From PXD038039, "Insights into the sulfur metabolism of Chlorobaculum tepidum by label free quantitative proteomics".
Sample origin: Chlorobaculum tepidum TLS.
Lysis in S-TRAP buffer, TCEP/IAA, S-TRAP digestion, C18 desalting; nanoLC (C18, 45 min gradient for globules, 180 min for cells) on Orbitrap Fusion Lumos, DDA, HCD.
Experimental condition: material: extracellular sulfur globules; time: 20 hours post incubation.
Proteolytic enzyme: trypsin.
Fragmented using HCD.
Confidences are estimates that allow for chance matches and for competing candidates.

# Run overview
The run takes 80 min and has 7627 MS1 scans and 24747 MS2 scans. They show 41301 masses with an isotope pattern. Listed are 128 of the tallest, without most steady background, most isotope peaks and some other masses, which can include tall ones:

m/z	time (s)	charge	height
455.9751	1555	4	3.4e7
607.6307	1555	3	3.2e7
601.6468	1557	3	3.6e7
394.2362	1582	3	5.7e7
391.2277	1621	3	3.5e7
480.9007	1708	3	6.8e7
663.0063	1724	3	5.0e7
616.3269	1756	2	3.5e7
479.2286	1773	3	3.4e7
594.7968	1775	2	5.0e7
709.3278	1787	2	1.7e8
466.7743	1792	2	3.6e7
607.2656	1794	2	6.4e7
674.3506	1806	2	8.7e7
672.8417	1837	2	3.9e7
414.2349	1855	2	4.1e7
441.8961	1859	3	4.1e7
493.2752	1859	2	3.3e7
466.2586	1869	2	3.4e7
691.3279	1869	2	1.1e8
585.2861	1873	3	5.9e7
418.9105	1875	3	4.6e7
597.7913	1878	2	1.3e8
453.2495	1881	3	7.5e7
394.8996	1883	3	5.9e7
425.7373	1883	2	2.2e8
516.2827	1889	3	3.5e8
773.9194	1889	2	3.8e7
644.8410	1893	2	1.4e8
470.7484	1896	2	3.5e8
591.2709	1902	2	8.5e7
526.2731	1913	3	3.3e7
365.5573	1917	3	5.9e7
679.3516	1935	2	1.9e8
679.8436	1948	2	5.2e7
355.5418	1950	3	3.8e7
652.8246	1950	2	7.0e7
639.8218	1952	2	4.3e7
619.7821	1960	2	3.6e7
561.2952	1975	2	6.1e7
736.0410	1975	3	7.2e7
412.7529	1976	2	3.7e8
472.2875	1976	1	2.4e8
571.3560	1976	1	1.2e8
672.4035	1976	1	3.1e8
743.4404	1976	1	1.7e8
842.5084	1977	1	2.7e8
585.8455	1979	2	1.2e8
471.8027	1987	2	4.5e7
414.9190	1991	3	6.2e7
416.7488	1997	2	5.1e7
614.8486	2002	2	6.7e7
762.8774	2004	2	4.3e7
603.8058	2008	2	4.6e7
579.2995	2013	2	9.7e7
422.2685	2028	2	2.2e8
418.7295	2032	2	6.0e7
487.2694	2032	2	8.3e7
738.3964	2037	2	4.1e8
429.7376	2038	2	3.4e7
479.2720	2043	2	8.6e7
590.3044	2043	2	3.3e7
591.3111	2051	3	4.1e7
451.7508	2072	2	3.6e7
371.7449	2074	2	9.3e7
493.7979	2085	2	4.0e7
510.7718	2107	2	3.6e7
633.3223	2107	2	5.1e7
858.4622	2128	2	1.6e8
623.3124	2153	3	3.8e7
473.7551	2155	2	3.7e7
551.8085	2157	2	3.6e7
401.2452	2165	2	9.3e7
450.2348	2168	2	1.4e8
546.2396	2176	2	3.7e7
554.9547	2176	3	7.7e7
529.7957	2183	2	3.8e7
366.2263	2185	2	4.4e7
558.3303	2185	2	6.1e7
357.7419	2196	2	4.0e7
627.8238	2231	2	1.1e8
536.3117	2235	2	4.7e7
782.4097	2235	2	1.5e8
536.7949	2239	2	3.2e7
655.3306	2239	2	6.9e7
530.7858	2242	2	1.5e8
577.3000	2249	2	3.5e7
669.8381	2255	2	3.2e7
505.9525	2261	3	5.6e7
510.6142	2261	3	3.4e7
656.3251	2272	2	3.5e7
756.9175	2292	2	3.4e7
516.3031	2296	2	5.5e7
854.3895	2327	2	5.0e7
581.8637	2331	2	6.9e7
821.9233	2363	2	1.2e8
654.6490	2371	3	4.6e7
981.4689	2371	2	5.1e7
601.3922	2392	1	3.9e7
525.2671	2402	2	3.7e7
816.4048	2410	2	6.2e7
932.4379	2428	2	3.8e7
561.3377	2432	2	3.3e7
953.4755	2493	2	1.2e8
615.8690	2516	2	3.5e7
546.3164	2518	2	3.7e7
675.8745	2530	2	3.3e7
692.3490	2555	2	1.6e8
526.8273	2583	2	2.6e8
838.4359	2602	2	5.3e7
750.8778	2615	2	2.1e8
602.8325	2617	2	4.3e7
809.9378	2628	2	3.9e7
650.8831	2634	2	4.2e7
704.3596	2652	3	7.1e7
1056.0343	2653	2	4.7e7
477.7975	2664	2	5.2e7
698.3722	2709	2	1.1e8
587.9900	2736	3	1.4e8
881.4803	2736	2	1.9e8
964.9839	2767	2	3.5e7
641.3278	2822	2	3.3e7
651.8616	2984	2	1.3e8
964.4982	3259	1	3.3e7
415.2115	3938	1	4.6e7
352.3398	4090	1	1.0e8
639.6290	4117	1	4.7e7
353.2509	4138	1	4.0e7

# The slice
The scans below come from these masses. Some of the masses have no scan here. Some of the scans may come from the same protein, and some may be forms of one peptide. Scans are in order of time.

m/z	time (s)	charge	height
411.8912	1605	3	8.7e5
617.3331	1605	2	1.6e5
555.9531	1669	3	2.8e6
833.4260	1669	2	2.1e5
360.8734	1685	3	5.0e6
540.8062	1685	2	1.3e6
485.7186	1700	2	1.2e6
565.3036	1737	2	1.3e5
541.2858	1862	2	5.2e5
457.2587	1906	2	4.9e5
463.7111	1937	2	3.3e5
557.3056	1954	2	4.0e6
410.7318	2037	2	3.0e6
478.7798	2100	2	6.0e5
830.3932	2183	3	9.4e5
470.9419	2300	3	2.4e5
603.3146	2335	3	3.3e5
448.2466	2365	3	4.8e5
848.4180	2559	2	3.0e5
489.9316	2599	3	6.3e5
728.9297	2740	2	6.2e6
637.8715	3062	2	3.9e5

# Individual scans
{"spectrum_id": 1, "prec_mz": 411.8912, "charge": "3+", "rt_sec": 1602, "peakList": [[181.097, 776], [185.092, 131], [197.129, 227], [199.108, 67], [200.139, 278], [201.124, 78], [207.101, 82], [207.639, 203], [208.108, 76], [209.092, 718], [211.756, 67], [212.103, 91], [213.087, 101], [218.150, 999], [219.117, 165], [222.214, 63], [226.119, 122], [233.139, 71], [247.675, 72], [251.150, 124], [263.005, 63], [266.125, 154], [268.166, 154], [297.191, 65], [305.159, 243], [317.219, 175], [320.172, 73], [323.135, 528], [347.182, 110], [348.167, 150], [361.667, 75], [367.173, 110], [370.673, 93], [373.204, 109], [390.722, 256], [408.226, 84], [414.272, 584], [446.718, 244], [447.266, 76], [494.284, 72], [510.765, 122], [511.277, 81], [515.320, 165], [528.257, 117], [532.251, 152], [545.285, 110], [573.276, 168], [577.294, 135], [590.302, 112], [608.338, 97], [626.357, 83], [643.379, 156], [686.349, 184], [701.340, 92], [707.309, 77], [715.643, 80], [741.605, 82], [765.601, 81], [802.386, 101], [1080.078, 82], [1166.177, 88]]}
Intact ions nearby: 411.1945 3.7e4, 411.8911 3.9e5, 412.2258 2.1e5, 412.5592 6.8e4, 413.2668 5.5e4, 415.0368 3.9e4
Match: EPNLHQTPVAK
Match confidence: 0.99
From: Bacteriochlorophyllide d C-20 methyltransferase (bchU, Q8KGE0)
Peak labels:
- y2, 218.150
- y3, 317.219
- y4, 414.272
- y4++, 207.639
- y5, 515.320
- y6, 643.379
- y7++, 390.722
- y8++, 447.266
- y2-H2O, 200.139
- y2-NH3, 201.124
- y6-NH3, 626.357
- b2-H2O, 209.092
- b3-H2O, 323.135
- b5-H2O, 573.276
- b6-H2O, 701.340
- b7-H2O, 802.386
- a2, 199.108
- int(PV), 197.129
- int(PN), 212.103
- int(LH), 251.150
- int(HQ), 266.125
- int(PVA), 268.166
- int(HQT), 367.173
- int(PNLHQ), 590.302

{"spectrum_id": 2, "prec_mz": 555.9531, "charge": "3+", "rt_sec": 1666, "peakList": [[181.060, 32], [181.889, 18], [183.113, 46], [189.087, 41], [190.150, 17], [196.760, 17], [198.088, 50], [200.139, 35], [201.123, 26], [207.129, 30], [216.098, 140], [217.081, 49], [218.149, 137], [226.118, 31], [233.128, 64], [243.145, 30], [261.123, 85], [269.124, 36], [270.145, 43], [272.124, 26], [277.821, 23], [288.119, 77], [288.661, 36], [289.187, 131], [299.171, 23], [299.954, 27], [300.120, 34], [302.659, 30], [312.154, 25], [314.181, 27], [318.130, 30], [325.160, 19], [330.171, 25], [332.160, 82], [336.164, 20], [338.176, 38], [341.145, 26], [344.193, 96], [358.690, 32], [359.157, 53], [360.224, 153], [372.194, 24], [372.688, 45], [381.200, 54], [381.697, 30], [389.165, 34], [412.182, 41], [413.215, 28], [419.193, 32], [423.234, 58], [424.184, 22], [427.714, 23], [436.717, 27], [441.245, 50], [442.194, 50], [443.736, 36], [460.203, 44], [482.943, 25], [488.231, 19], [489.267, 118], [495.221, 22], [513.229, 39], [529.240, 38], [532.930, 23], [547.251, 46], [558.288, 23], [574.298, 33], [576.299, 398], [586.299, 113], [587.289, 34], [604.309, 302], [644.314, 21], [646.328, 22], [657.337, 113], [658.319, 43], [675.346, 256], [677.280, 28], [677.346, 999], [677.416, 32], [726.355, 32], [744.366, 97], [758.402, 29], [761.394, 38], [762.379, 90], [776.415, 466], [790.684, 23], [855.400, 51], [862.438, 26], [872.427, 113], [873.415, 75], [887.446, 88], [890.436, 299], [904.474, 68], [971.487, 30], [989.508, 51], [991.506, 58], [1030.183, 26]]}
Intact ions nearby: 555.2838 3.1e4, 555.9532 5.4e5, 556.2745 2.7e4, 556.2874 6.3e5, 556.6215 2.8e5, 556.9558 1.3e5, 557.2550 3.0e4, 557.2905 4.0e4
Match: KNTPYASQVTSEAAAK
Match confidence: 0.99
From: Small ribosomal subunit protein uS11 (rpsK, Q8KAJ6)
Peak labels:
- y2, 218.149
- y3, 289.187
- y4, 360.224
- y5, 489.267
- y6, 576.299
- y7, 677.346
- y8, 776.415
- y9, 904.474
- y10, 991.506
- b2, 243.145
- b3, 344.193
- b4, 441.245
- b5, 604.309
- b5++, 302.659
- b6, 675.346
- b6++, 338.176
- b7, 762.379
- b7++, 381.697
- b8, 890.436
- b9, 989.508
- y2-H2O, 200.139
- y2-NH3, 201.123
- y6-H2O, 558.288
- y7-H2O++, 330.171
- y8-H2O, 758.402
- y9-NH3, 887.446
- y9-H2O++, 443.736
- b2-NH3, 226.118
- b4-H2O, 423.234
- b5-H2O, 586.299
- b6-H2O, 657.337
- b6-NH3, 658.319
- b7-H2O, 744.366
- b7-H2O++, 372.688
- b8-H2O, 872.427
- b8-NH3, 873.415
- b8-H2O++, 436.717
- b9-H2O, 971.487
- a8, 862.438
- int(TS), 189.087
- int(NT-H2O), 198.088
- int(NT), 216.098
- int(SE), 217.081
- int(PY-CO), 233.128
- int(PY), 261.123
- int(EAA), 272.124
- int(SEA), 288.119
- int(TSE-H2O), 300.120
- int(TSE), 318.130
- int(PYA), 332.160
- int(SEAA), 359.157
- int(TSEA), 389.165
- int(PYAS), 419.193
- int(PYASQ), 547.251

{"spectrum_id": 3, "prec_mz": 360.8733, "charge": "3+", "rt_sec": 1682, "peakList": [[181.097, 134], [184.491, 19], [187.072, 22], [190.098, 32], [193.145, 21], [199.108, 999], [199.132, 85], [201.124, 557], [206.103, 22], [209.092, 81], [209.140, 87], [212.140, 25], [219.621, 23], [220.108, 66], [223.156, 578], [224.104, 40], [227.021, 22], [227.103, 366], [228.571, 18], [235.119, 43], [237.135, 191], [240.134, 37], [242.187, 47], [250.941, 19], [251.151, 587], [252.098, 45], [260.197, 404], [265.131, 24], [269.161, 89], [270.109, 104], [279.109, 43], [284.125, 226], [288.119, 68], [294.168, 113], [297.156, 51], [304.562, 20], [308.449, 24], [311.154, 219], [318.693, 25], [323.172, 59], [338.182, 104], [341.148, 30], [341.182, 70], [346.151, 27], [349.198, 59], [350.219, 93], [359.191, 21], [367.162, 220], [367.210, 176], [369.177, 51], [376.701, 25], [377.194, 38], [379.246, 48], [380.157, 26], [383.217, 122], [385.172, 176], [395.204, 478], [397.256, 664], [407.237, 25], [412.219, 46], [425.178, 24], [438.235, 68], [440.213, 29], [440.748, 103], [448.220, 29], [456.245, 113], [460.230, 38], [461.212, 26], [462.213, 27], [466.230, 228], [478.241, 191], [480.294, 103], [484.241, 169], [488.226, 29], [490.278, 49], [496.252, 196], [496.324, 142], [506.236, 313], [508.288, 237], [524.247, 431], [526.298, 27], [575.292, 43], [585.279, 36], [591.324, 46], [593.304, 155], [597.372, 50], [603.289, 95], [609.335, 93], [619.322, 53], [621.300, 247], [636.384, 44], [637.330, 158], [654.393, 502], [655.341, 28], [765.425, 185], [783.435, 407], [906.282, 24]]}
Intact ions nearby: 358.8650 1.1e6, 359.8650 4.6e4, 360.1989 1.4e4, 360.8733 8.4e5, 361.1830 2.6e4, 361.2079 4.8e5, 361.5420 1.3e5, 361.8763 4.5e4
Match: VTPEGTVHIK
Match confidence: 0.99
From: Small ribosomal subunit protein uS11 (rpsK, Q8KAJ6)
Peak labels:
- y2, 260.197
- y3, 397.256
- y3++, 199.132
- y4, 496.324
- y5, 597.372
- y6, 654.393
- y7, 783.435
- y8++, 440.748
- y8+++, 294.168
- b2, 201.124
- b5, 484.241
- y2-H2O, 242.187
- y3-H2O, 379.246
- y6-H2O, 636.384
- y6-H2O++, 318.693
- y7-H2O, 765.425
- y7-H2O++, 383.217
- b5-H2O, 466.230
- a5, 456.245
- int(EGT-H2O), 270.109
- int(PEG), 284.125
- int(EGT), 288.119
- int(TVH), 338.182
- int(VHI), 350.219
- int(TPEG), 385.172
- int(GTVH), 395.204
- int(PEGTVH), 621.300

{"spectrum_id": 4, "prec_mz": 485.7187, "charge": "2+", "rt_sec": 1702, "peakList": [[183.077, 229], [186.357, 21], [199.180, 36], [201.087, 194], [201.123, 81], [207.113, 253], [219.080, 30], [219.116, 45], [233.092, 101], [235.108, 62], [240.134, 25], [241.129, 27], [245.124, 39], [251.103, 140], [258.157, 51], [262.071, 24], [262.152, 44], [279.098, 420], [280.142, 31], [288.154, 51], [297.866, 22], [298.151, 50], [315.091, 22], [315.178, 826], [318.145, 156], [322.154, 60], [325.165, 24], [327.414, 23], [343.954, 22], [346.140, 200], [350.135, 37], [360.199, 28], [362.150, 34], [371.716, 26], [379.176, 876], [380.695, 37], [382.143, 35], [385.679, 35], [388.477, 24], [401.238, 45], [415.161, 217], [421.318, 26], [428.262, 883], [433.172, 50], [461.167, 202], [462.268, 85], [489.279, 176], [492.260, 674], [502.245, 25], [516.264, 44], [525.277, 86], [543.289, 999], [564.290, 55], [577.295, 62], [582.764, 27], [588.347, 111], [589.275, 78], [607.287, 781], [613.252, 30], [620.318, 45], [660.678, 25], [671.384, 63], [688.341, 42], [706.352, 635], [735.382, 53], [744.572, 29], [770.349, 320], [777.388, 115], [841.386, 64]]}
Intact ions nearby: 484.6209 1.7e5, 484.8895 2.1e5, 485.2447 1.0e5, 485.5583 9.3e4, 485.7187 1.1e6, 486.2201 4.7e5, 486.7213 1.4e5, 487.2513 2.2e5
Match: EAYDLGM[+15.9949]R
Match confidence: 0.99
From: Small ribosomal subunit protein uS11 (rpsK, Q8KAJ6)
Peak labels:
- y2, 322.154
- y3, 379.176
- y4, 492.260
- y5, 607.287
- y6, 770.349
- y6++, 385.679
- y7, 841.386
- b2, 201.087
- y2-CH4SO, 258.157
- y3-CH4SO, 315.178
- y3-NH3, 362.150
- y4-CH4SO, 428.262
- y5-CH4SO, 543.289
- y5-H2O, 589.275
- y6-CH4SO, 706.352
- y7-CH4SO, 777.388
- b2-H2O, 183.077
- b3-H2O, 346.140
- b4-H2O, 461.167
- int(AYD), 350.135
- int(DLGM[+15.9949]), 433.172

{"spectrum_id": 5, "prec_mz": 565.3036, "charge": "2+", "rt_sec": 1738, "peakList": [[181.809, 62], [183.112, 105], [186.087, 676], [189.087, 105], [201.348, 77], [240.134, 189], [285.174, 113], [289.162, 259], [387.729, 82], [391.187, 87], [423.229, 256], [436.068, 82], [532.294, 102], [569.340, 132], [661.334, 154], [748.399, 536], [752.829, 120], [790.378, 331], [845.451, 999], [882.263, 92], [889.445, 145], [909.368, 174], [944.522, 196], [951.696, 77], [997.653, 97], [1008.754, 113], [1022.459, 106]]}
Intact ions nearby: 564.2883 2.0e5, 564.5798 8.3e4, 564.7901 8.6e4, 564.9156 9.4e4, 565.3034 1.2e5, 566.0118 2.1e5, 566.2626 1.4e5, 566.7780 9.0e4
Match: no reliable match

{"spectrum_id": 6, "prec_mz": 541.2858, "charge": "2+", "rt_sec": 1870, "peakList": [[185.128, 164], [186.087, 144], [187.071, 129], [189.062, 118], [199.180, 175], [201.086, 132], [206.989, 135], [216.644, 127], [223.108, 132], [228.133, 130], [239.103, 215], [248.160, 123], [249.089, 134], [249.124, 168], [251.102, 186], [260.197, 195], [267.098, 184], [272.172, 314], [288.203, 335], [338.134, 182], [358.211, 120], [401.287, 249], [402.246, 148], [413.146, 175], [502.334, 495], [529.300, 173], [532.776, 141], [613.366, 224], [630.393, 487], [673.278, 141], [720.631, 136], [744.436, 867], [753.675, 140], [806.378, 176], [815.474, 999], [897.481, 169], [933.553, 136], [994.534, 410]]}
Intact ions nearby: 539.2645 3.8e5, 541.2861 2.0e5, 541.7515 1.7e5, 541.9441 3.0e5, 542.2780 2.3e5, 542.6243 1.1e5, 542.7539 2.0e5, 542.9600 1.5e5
Match: not identified

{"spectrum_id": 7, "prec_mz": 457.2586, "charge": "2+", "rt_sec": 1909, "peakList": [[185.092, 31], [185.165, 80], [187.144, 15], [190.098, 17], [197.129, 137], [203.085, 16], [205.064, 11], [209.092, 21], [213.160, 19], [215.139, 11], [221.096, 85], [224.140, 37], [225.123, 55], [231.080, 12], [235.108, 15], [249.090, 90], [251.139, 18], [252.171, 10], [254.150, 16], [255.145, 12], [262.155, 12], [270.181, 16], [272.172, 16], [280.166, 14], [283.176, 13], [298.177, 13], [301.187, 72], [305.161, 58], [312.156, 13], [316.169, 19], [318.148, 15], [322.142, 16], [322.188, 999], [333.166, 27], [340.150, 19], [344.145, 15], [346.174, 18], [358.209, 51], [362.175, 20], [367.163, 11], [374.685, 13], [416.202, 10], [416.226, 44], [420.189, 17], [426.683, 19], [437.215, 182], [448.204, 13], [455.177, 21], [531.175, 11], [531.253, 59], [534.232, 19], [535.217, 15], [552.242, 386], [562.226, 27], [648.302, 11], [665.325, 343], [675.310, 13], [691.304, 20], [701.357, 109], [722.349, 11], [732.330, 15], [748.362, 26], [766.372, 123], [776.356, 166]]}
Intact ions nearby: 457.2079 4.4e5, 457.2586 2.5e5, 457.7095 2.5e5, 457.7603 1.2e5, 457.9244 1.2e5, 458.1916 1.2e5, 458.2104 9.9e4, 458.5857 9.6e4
Match: VLGIDPGSR
Match confidence: 0.75
From: Crossover junction endodeoxyribonuclease RuvC (ruvC, Q8KBW8), if the peptide is right
Peak labels:
- y4, 416.226
- y5, 531.253
- y7, 701.357
- b2, 213.160
- b3, 270.181
- b3-H2O, 252.171
- a2, 185.165

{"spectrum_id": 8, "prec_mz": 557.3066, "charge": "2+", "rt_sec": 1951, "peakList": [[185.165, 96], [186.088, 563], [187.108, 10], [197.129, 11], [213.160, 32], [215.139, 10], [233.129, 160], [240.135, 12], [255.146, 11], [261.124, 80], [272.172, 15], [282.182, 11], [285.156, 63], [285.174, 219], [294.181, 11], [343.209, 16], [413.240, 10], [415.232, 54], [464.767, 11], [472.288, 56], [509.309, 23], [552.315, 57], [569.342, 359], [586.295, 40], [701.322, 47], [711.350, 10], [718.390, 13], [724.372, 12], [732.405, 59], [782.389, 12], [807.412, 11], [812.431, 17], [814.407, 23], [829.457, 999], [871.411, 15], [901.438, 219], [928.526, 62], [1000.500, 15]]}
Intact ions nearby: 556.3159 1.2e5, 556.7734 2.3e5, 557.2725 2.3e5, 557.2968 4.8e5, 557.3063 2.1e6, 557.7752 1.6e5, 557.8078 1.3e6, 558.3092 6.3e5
Match: GQVPYPPVTR
Match confidence: 0.99
From: Bacteriochlorophyllide d C-20 methyltransferase (bchU, Q8KGE0)
Peak labels:
- y4, 472.288
- y5, 569.342
- y5++, 285.174
- y6, 732.405
- y7, 829.457
- y7++, 415.232
- y8, 928.526
- y8++, 464.767
- b2, 186.088
- b3, 285.156
- y5-NH3, 552.315
- y7-NH3, 812.431
- int(VP), 197.129
- int(PY-CO), 233.129
- int(PY), 261.124
- int(PPV), 294.181
Likely also present: LVSLDNEAPR (2+), giving b2 213.160, y2 272.172, y3 343.209, y5 586.295, y6 701.322, y7 814.407, y8 901.438, y9 1000.500

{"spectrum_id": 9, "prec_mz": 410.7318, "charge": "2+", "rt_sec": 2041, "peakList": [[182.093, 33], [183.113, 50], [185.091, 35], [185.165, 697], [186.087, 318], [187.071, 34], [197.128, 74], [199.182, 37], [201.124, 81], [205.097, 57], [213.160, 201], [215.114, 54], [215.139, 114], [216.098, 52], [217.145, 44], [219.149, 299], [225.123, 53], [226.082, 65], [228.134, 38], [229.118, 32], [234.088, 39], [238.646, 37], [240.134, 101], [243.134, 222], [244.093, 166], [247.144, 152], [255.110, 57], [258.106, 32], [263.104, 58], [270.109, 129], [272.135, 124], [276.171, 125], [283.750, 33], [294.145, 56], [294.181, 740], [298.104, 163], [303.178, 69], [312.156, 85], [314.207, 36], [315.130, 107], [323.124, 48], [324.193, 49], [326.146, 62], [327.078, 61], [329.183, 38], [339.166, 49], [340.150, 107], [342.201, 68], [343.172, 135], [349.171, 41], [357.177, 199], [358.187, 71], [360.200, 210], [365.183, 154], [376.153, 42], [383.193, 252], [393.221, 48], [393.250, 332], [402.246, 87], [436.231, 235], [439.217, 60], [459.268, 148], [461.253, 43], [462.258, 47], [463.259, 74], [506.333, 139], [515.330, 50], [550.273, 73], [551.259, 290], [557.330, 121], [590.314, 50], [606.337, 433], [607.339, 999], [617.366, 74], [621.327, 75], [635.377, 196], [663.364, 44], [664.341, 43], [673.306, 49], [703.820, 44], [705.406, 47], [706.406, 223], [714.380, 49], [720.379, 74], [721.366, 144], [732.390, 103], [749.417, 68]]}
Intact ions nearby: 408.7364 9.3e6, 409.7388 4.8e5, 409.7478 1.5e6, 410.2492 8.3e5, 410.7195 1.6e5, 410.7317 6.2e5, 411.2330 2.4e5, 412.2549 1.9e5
Match: ANELVFK
Match confidence: 0.99
From: Bacteriochlorophyllide d C-20 methyltransferase (bchU, Q8KGE0)
Peak labels:
- y2, 294.181
- y3, 393.250
- y4, 506.333
- y5, 635.377
- y6, 749.417
- b2, 186.087
- b3, 315.130
- y2-H2O, 276.171
- y5-H2O, 617.366
- y6-NH3, 732.390
- b3-NH3, 298.104
- int(ELV-H2O), 324.193
- int(NEL-H2O), 339.166
- int(ELV), 342.201
- int(NEL), 357.177
Likely also present: IVFVANR (2+), giving b2 213.160, y3 360.200, y4 459.268, y5 606.337, y6 705.406

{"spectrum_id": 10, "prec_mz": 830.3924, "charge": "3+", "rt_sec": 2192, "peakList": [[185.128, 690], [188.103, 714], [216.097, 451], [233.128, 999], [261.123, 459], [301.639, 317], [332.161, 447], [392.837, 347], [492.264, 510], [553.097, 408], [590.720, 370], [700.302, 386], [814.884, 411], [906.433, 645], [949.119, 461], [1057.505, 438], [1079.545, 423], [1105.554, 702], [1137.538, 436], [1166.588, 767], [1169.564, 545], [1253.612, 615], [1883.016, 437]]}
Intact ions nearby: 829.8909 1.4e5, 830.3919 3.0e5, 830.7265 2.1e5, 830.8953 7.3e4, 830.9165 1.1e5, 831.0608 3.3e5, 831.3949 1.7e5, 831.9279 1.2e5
Match: NTPYASQVTSEAAAKEAYDLGM[+15.9949]R
Match confidence: 0.60
From: Small ribosomal subunit protein uS11 (rpsK, Q8KAJ6), if the peptide is right
Peak labels:
- y4, 492.264
- y10, 1169.564
- y15++, 814.884
- y21++, 1137.538
- b2, 216.097
- y8-CH4SO, 906.433
- a2, 188.103
- int(PYA), 332.161

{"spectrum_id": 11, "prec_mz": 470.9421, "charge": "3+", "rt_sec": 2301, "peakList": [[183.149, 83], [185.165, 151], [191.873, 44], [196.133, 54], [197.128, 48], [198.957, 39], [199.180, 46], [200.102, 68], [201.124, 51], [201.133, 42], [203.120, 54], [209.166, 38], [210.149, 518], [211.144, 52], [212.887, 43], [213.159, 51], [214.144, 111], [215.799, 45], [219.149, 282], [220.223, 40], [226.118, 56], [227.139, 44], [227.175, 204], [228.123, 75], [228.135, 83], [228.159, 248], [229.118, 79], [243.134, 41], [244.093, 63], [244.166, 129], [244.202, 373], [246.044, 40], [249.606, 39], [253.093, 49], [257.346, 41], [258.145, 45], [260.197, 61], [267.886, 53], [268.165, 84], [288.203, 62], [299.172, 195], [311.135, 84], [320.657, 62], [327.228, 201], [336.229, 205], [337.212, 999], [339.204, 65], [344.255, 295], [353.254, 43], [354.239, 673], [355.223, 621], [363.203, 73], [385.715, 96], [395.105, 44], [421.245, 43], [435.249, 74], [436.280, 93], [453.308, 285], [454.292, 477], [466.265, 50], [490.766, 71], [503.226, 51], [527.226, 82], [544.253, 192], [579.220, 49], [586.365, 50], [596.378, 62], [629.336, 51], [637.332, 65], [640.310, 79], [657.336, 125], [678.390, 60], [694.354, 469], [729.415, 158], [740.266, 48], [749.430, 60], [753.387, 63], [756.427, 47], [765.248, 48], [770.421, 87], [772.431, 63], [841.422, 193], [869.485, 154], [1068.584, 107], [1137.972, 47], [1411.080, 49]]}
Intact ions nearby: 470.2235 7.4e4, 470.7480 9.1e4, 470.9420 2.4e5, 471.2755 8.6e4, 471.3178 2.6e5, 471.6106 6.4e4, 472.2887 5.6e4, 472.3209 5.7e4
Match: KYDHLLVQAVKP
Match confidence: 0.90
From: Bacteriochlorophyllide d C-20 methyltransferase (bchU, Q8KGE0)
Peak labels:
- y2, 244.166
- b4, 544.253
- b5, 657.336
- b6, 770.421
- b6++, 385.715
- b7, 869.485
- b7++, 435.249
- b9, 1068.584
- y2-NH3, 227.139
- b4-NH3, 527.226
- b5-NH3, 640.310
- b5-NH3++, 320.657
- b6-NH3, 753.387
- b8-NH3++, 490.766

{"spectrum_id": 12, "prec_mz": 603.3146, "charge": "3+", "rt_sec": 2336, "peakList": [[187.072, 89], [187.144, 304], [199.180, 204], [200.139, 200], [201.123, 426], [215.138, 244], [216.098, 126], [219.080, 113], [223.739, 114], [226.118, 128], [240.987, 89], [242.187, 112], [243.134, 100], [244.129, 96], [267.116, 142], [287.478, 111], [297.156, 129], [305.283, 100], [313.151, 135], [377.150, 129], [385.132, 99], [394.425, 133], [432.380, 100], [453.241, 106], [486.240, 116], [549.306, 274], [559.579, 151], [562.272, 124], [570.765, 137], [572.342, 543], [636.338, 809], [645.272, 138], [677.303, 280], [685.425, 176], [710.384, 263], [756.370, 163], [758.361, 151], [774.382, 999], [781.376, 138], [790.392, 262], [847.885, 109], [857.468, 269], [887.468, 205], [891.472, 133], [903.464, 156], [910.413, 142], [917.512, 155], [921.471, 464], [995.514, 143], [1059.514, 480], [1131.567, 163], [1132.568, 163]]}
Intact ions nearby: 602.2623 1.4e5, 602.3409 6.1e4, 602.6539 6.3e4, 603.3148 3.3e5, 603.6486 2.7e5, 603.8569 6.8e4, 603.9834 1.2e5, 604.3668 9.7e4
Match: KM[+15.9949]IDVGGGIGDISAAM[+15.9949]LK
Match confidence: 0.90
From: Bacteriochlorophyllide d C-20 methyltransferase (bchU, Q8KGE0)
Peak labels:
- y5, 549.306
- y6, 636.338
- y9, 921.471
- b8, 774.382
- b9, 887.468
- b11, 1059.514
- y2-H2O, 242.187
- y6-CH4SO, 572.342
- y7-CH4SO, 685.425
- y9-CH4SO, 857.468
- y9-H2O, 903.464
- y12-NH3, 1131.567
- b4-H2O, 486.240
- b8-CH4SO, 710.384
- b8-H2O, 756.370
- b11-CH4SO, 995.514
- int(SAAM[+15.9949]), 377.150
- y12-NH3 M+1, 1132.568

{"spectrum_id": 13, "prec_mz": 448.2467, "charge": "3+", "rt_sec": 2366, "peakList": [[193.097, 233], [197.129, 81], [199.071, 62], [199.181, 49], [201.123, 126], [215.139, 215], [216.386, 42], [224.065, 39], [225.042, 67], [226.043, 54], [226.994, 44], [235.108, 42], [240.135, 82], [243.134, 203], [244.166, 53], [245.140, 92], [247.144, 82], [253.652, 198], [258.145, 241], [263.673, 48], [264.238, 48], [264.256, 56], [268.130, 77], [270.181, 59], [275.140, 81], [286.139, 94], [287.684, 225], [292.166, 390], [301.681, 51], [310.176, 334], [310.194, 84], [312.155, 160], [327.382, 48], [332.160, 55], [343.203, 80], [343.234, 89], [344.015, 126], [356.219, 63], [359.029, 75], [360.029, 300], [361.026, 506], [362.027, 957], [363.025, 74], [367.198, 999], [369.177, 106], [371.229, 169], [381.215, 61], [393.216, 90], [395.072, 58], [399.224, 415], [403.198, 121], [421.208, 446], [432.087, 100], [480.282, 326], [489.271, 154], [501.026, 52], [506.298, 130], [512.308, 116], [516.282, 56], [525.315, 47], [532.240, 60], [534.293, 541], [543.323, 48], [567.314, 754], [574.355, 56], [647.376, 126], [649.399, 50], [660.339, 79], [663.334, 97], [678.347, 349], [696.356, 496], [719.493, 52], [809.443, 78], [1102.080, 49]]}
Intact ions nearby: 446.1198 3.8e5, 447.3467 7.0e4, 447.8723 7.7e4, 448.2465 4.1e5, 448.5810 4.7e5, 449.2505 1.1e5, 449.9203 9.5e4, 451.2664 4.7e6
Match: YKEILESLGYK
Match confidence: 0.99
From: Bacteriochlorophyllide d C-20 methyltransferase (bchU, Q8KGE0)
Peak labels:
- y2, 310.176
- y3, 367.198
- y4, 480.282
- y5, 567.314
- y6, 696.356
- y7, 809.443
- b2, 292.166
- b3, 421.208
- b4, 534.293
- b5, 647.376
- y6-H2O, 678.347
- b2-NH3, 275.140
- b3-H2O, 403.198
- b4-H2O, 516.282
- a3, 393.216
- a4, 506.298
- int(SL), 201.123
- int(EI-CO), 215.139
- int(KE-H2O), 240.135
- int(EI), 243.134
- int(KE), 258.145
- int(EIL), 356.219
- int(KEI), 371.229

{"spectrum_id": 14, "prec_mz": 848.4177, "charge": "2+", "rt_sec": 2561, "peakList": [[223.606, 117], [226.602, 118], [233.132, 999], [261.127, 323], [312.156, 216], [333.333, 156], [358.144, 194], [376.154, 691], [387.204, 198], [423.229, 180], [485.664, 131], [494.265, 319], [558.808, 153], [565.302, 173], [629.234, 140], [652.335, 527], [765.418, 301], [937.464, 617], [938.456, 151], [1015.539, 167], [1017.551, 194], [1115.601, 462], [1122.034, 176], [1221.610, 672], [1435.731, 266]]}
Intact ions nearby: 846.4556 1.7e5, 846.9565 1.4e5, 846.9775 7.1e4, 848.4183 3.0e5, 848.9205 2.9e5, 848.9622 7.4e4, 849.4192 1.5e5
Match: M[+15.9949]IDVGGGIGDISAAM[+31.9898]LK
Match confidence: 0.85
From: Bacteriochlorophyllide d C-20 methyltransferase (bchU, Q8KGE0)
Peak labels:
- y3, 423.229
- y4, 494.265
- y5, 565.302
- y6, 652.335
- y7, 765.418
- y9, 937.464
- y13, 1221.610
- b2, 261.127
- b3, 376.154
- b3-CH4SO, 312.156
- b3-H2O, 358.144
- a2, 233.132

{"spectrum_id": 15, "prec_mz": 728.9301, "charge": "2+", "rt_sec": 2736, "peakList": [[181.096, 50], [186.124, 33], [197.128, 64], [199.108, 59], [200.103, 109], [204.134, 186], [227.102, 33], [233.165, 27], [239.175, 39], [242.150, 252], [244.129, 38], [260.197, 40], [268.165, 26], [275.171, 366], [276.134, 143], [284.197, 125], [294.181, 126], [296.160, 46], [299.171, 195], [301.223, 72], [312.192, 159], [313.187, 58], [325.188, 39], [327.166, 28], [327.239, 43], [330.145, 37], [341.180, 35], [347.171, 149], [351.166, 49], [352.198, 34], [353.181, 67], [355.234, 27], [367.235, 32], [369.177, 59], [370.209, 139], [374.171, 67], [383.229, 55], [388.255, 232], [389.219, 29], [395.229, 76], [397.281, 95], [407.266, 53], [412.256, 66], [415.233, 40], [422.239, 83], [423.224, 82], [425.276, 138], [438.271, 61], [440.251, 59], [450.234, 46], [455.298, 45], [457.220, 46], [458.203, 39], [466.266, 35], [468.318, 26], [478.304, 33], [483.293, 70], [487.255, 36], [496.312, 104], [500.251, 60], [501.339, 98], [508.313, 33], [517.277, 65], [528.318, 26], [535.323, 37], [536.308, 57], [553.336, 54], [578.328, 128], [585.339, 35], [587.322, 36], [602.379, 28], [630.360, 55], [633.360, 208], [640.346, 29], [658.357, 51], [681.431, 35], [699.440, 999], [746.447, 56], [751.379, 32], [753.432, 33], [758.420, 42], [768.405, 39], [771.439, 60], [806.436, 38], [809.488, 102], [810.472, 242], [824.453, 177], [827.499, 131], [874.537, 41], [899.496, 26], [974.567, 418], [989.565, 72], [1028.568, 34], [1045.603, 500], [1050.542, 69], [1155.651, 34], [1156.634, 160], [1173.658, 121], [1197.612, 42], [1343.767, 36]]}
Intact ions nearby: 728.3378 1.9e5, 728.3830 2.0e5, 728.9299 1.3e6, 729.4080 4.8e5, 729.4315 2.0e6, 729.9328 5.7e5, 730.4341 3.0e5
Match: LGIQAFQPTLIAGK
Match confidence: 0.75
Peak labels:
- y2, 204.134
- y3, 275.171
- y4, 388.255
- y5, 501.339
- y7, 699.440
- y8, 827.499
- y9, 974.567
- y10, 1045.603
- y11, 1173.658
- y13, 1343.767
- b3, 284.197
- b4, 412.256
- b5, 483.293
- b6, 630.360
- b7, 758.420
- y2-H2O, 186.124
- y7-H2O, 681.431
- y8-H2O, 809.488
- y8-NH3, 810.472
- y10-NH3, 1028.568
- y11-H2O, 1155.651
- y11-NH3, 1156.634
- y11-H2O++, 578.328
- b4-NH3, 395.229
- b5-NH3, 466.266
- a5, 455.298
- int(PT-H2O), 181.096
- int(PT), 199.108
- int(QA), 200.103
- int(IQ), 242.150
- int(FQ), 276.134
- int(PTL-H2O), 294.181
- int(GIQ), 299.171
- int(PTL), 312.192
- int(IQA), 313.187
- int(QPT), 327.166
- int(QAF), 347.171
- int(LIAG), 355.234
- int(GIQA), 370.209
- int(PTLI), 425.276
- int(QPTL), 440.251
- int(PTLIA), 496.312
- int(PTLIAG), 553.336

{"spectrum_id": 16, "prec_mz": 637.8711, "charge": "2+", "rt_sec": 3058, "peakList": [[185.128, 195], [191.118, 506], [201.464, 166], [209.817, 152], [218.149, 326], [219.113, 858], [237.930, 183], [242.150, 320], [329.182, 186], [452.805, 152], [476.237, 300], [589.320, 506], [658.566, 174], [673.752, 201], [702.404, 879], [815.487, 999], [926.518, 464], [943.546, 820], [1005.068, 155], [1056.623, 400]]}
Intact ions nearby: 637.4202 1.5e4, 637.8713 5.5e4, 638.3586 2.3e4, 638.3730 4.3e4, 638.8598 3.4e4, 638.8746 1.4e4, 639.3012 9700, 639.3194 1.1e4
Match: FAIQLLLEEAK
Match confidence: 0.99
From: Bacteriochlorophyllide d C-20 methyltransferase (bchU, Q8KGE0)
Peak labels:
- y2, 218.149
- y4, 476.237
- y5, 589.320
- y6, 702.404
- y7, 815.487
- y8, 943.546
- y9, 1056.623
- b2, 219.113
- y3-H2O, 329.182
- y8-NH3, 926.518
- a2, 191.118
- int(AI), 185.128
- int(IQ), 242.150

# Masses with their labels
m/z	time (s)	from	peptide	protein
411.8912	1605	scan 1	EPNLHQTPVAK	bchU
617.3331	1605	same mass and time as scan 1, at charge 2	EPNLHQTPVAK	bchU
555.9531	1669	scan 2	KNTPYASQVTSEAAAK	rpsK
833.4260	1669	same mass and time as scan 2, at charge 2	KNTPYASQVTSEAAAK	rpsK
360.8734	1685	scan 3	VTPEGTVHIK	rpsK
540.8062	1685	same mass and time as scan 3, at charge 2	VTPEGTVHIK	rpsK
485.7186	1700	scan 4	EAYDLGM[+15.9949]R	rpsK
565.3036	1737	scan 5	not assigned	-
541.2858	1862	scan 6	not assigned	-
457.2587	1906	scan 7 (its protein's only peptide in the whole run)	VLGIDPGSR (uncertain)	ruvC, if the peptide is right (rests on one peptide)
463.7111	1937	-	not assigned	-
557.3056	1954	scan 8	GQVPYPPVTR	bchU
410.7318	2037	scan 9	ANELVFK	bchU
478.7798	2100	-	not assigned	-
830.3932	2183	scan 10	NTPYASQVTSEAAAKEAYDLGM[+15.9949]R (uncertain)	rpsK, if the peptide is right
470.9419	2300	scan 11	KYDHLLVQAVKP	bchU
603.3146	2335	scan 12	KM[+15.9949]IDVGGGIGDISAAM[+15.9949]LK	bchU
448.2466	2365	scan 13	YKEILESLGYK	bchU
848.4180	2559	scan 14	M[+15.9949]IDVGGGIGDISAAM[+31.9898]LK	bchU
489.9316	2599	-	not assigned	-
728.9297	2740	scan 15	LGIQAFQPTLIAGK (uncertain)	-
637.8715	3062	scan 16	FAIQLLLEEAK	bchU

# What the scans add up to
- Scans 1, 8, 9, 11, 12, 13, 14 and 16: 8 peptides of Bacteriochlorophyllide d C-20 methyltransferase (bchU, Q8KGE0). These scans cover residues 13-19, 96-106, 131-140, 156-166, 172-189, 310-320 and 327-338 of its 338 residues.
- Scans 2, 3 and 4: 3 peptides of Small ribosomal subunit protein uS11 (rpsK, Q8KAJ6). These scans cover residues 13-22 and 55-78 of its 127 residues. Scan 10 may belong here too.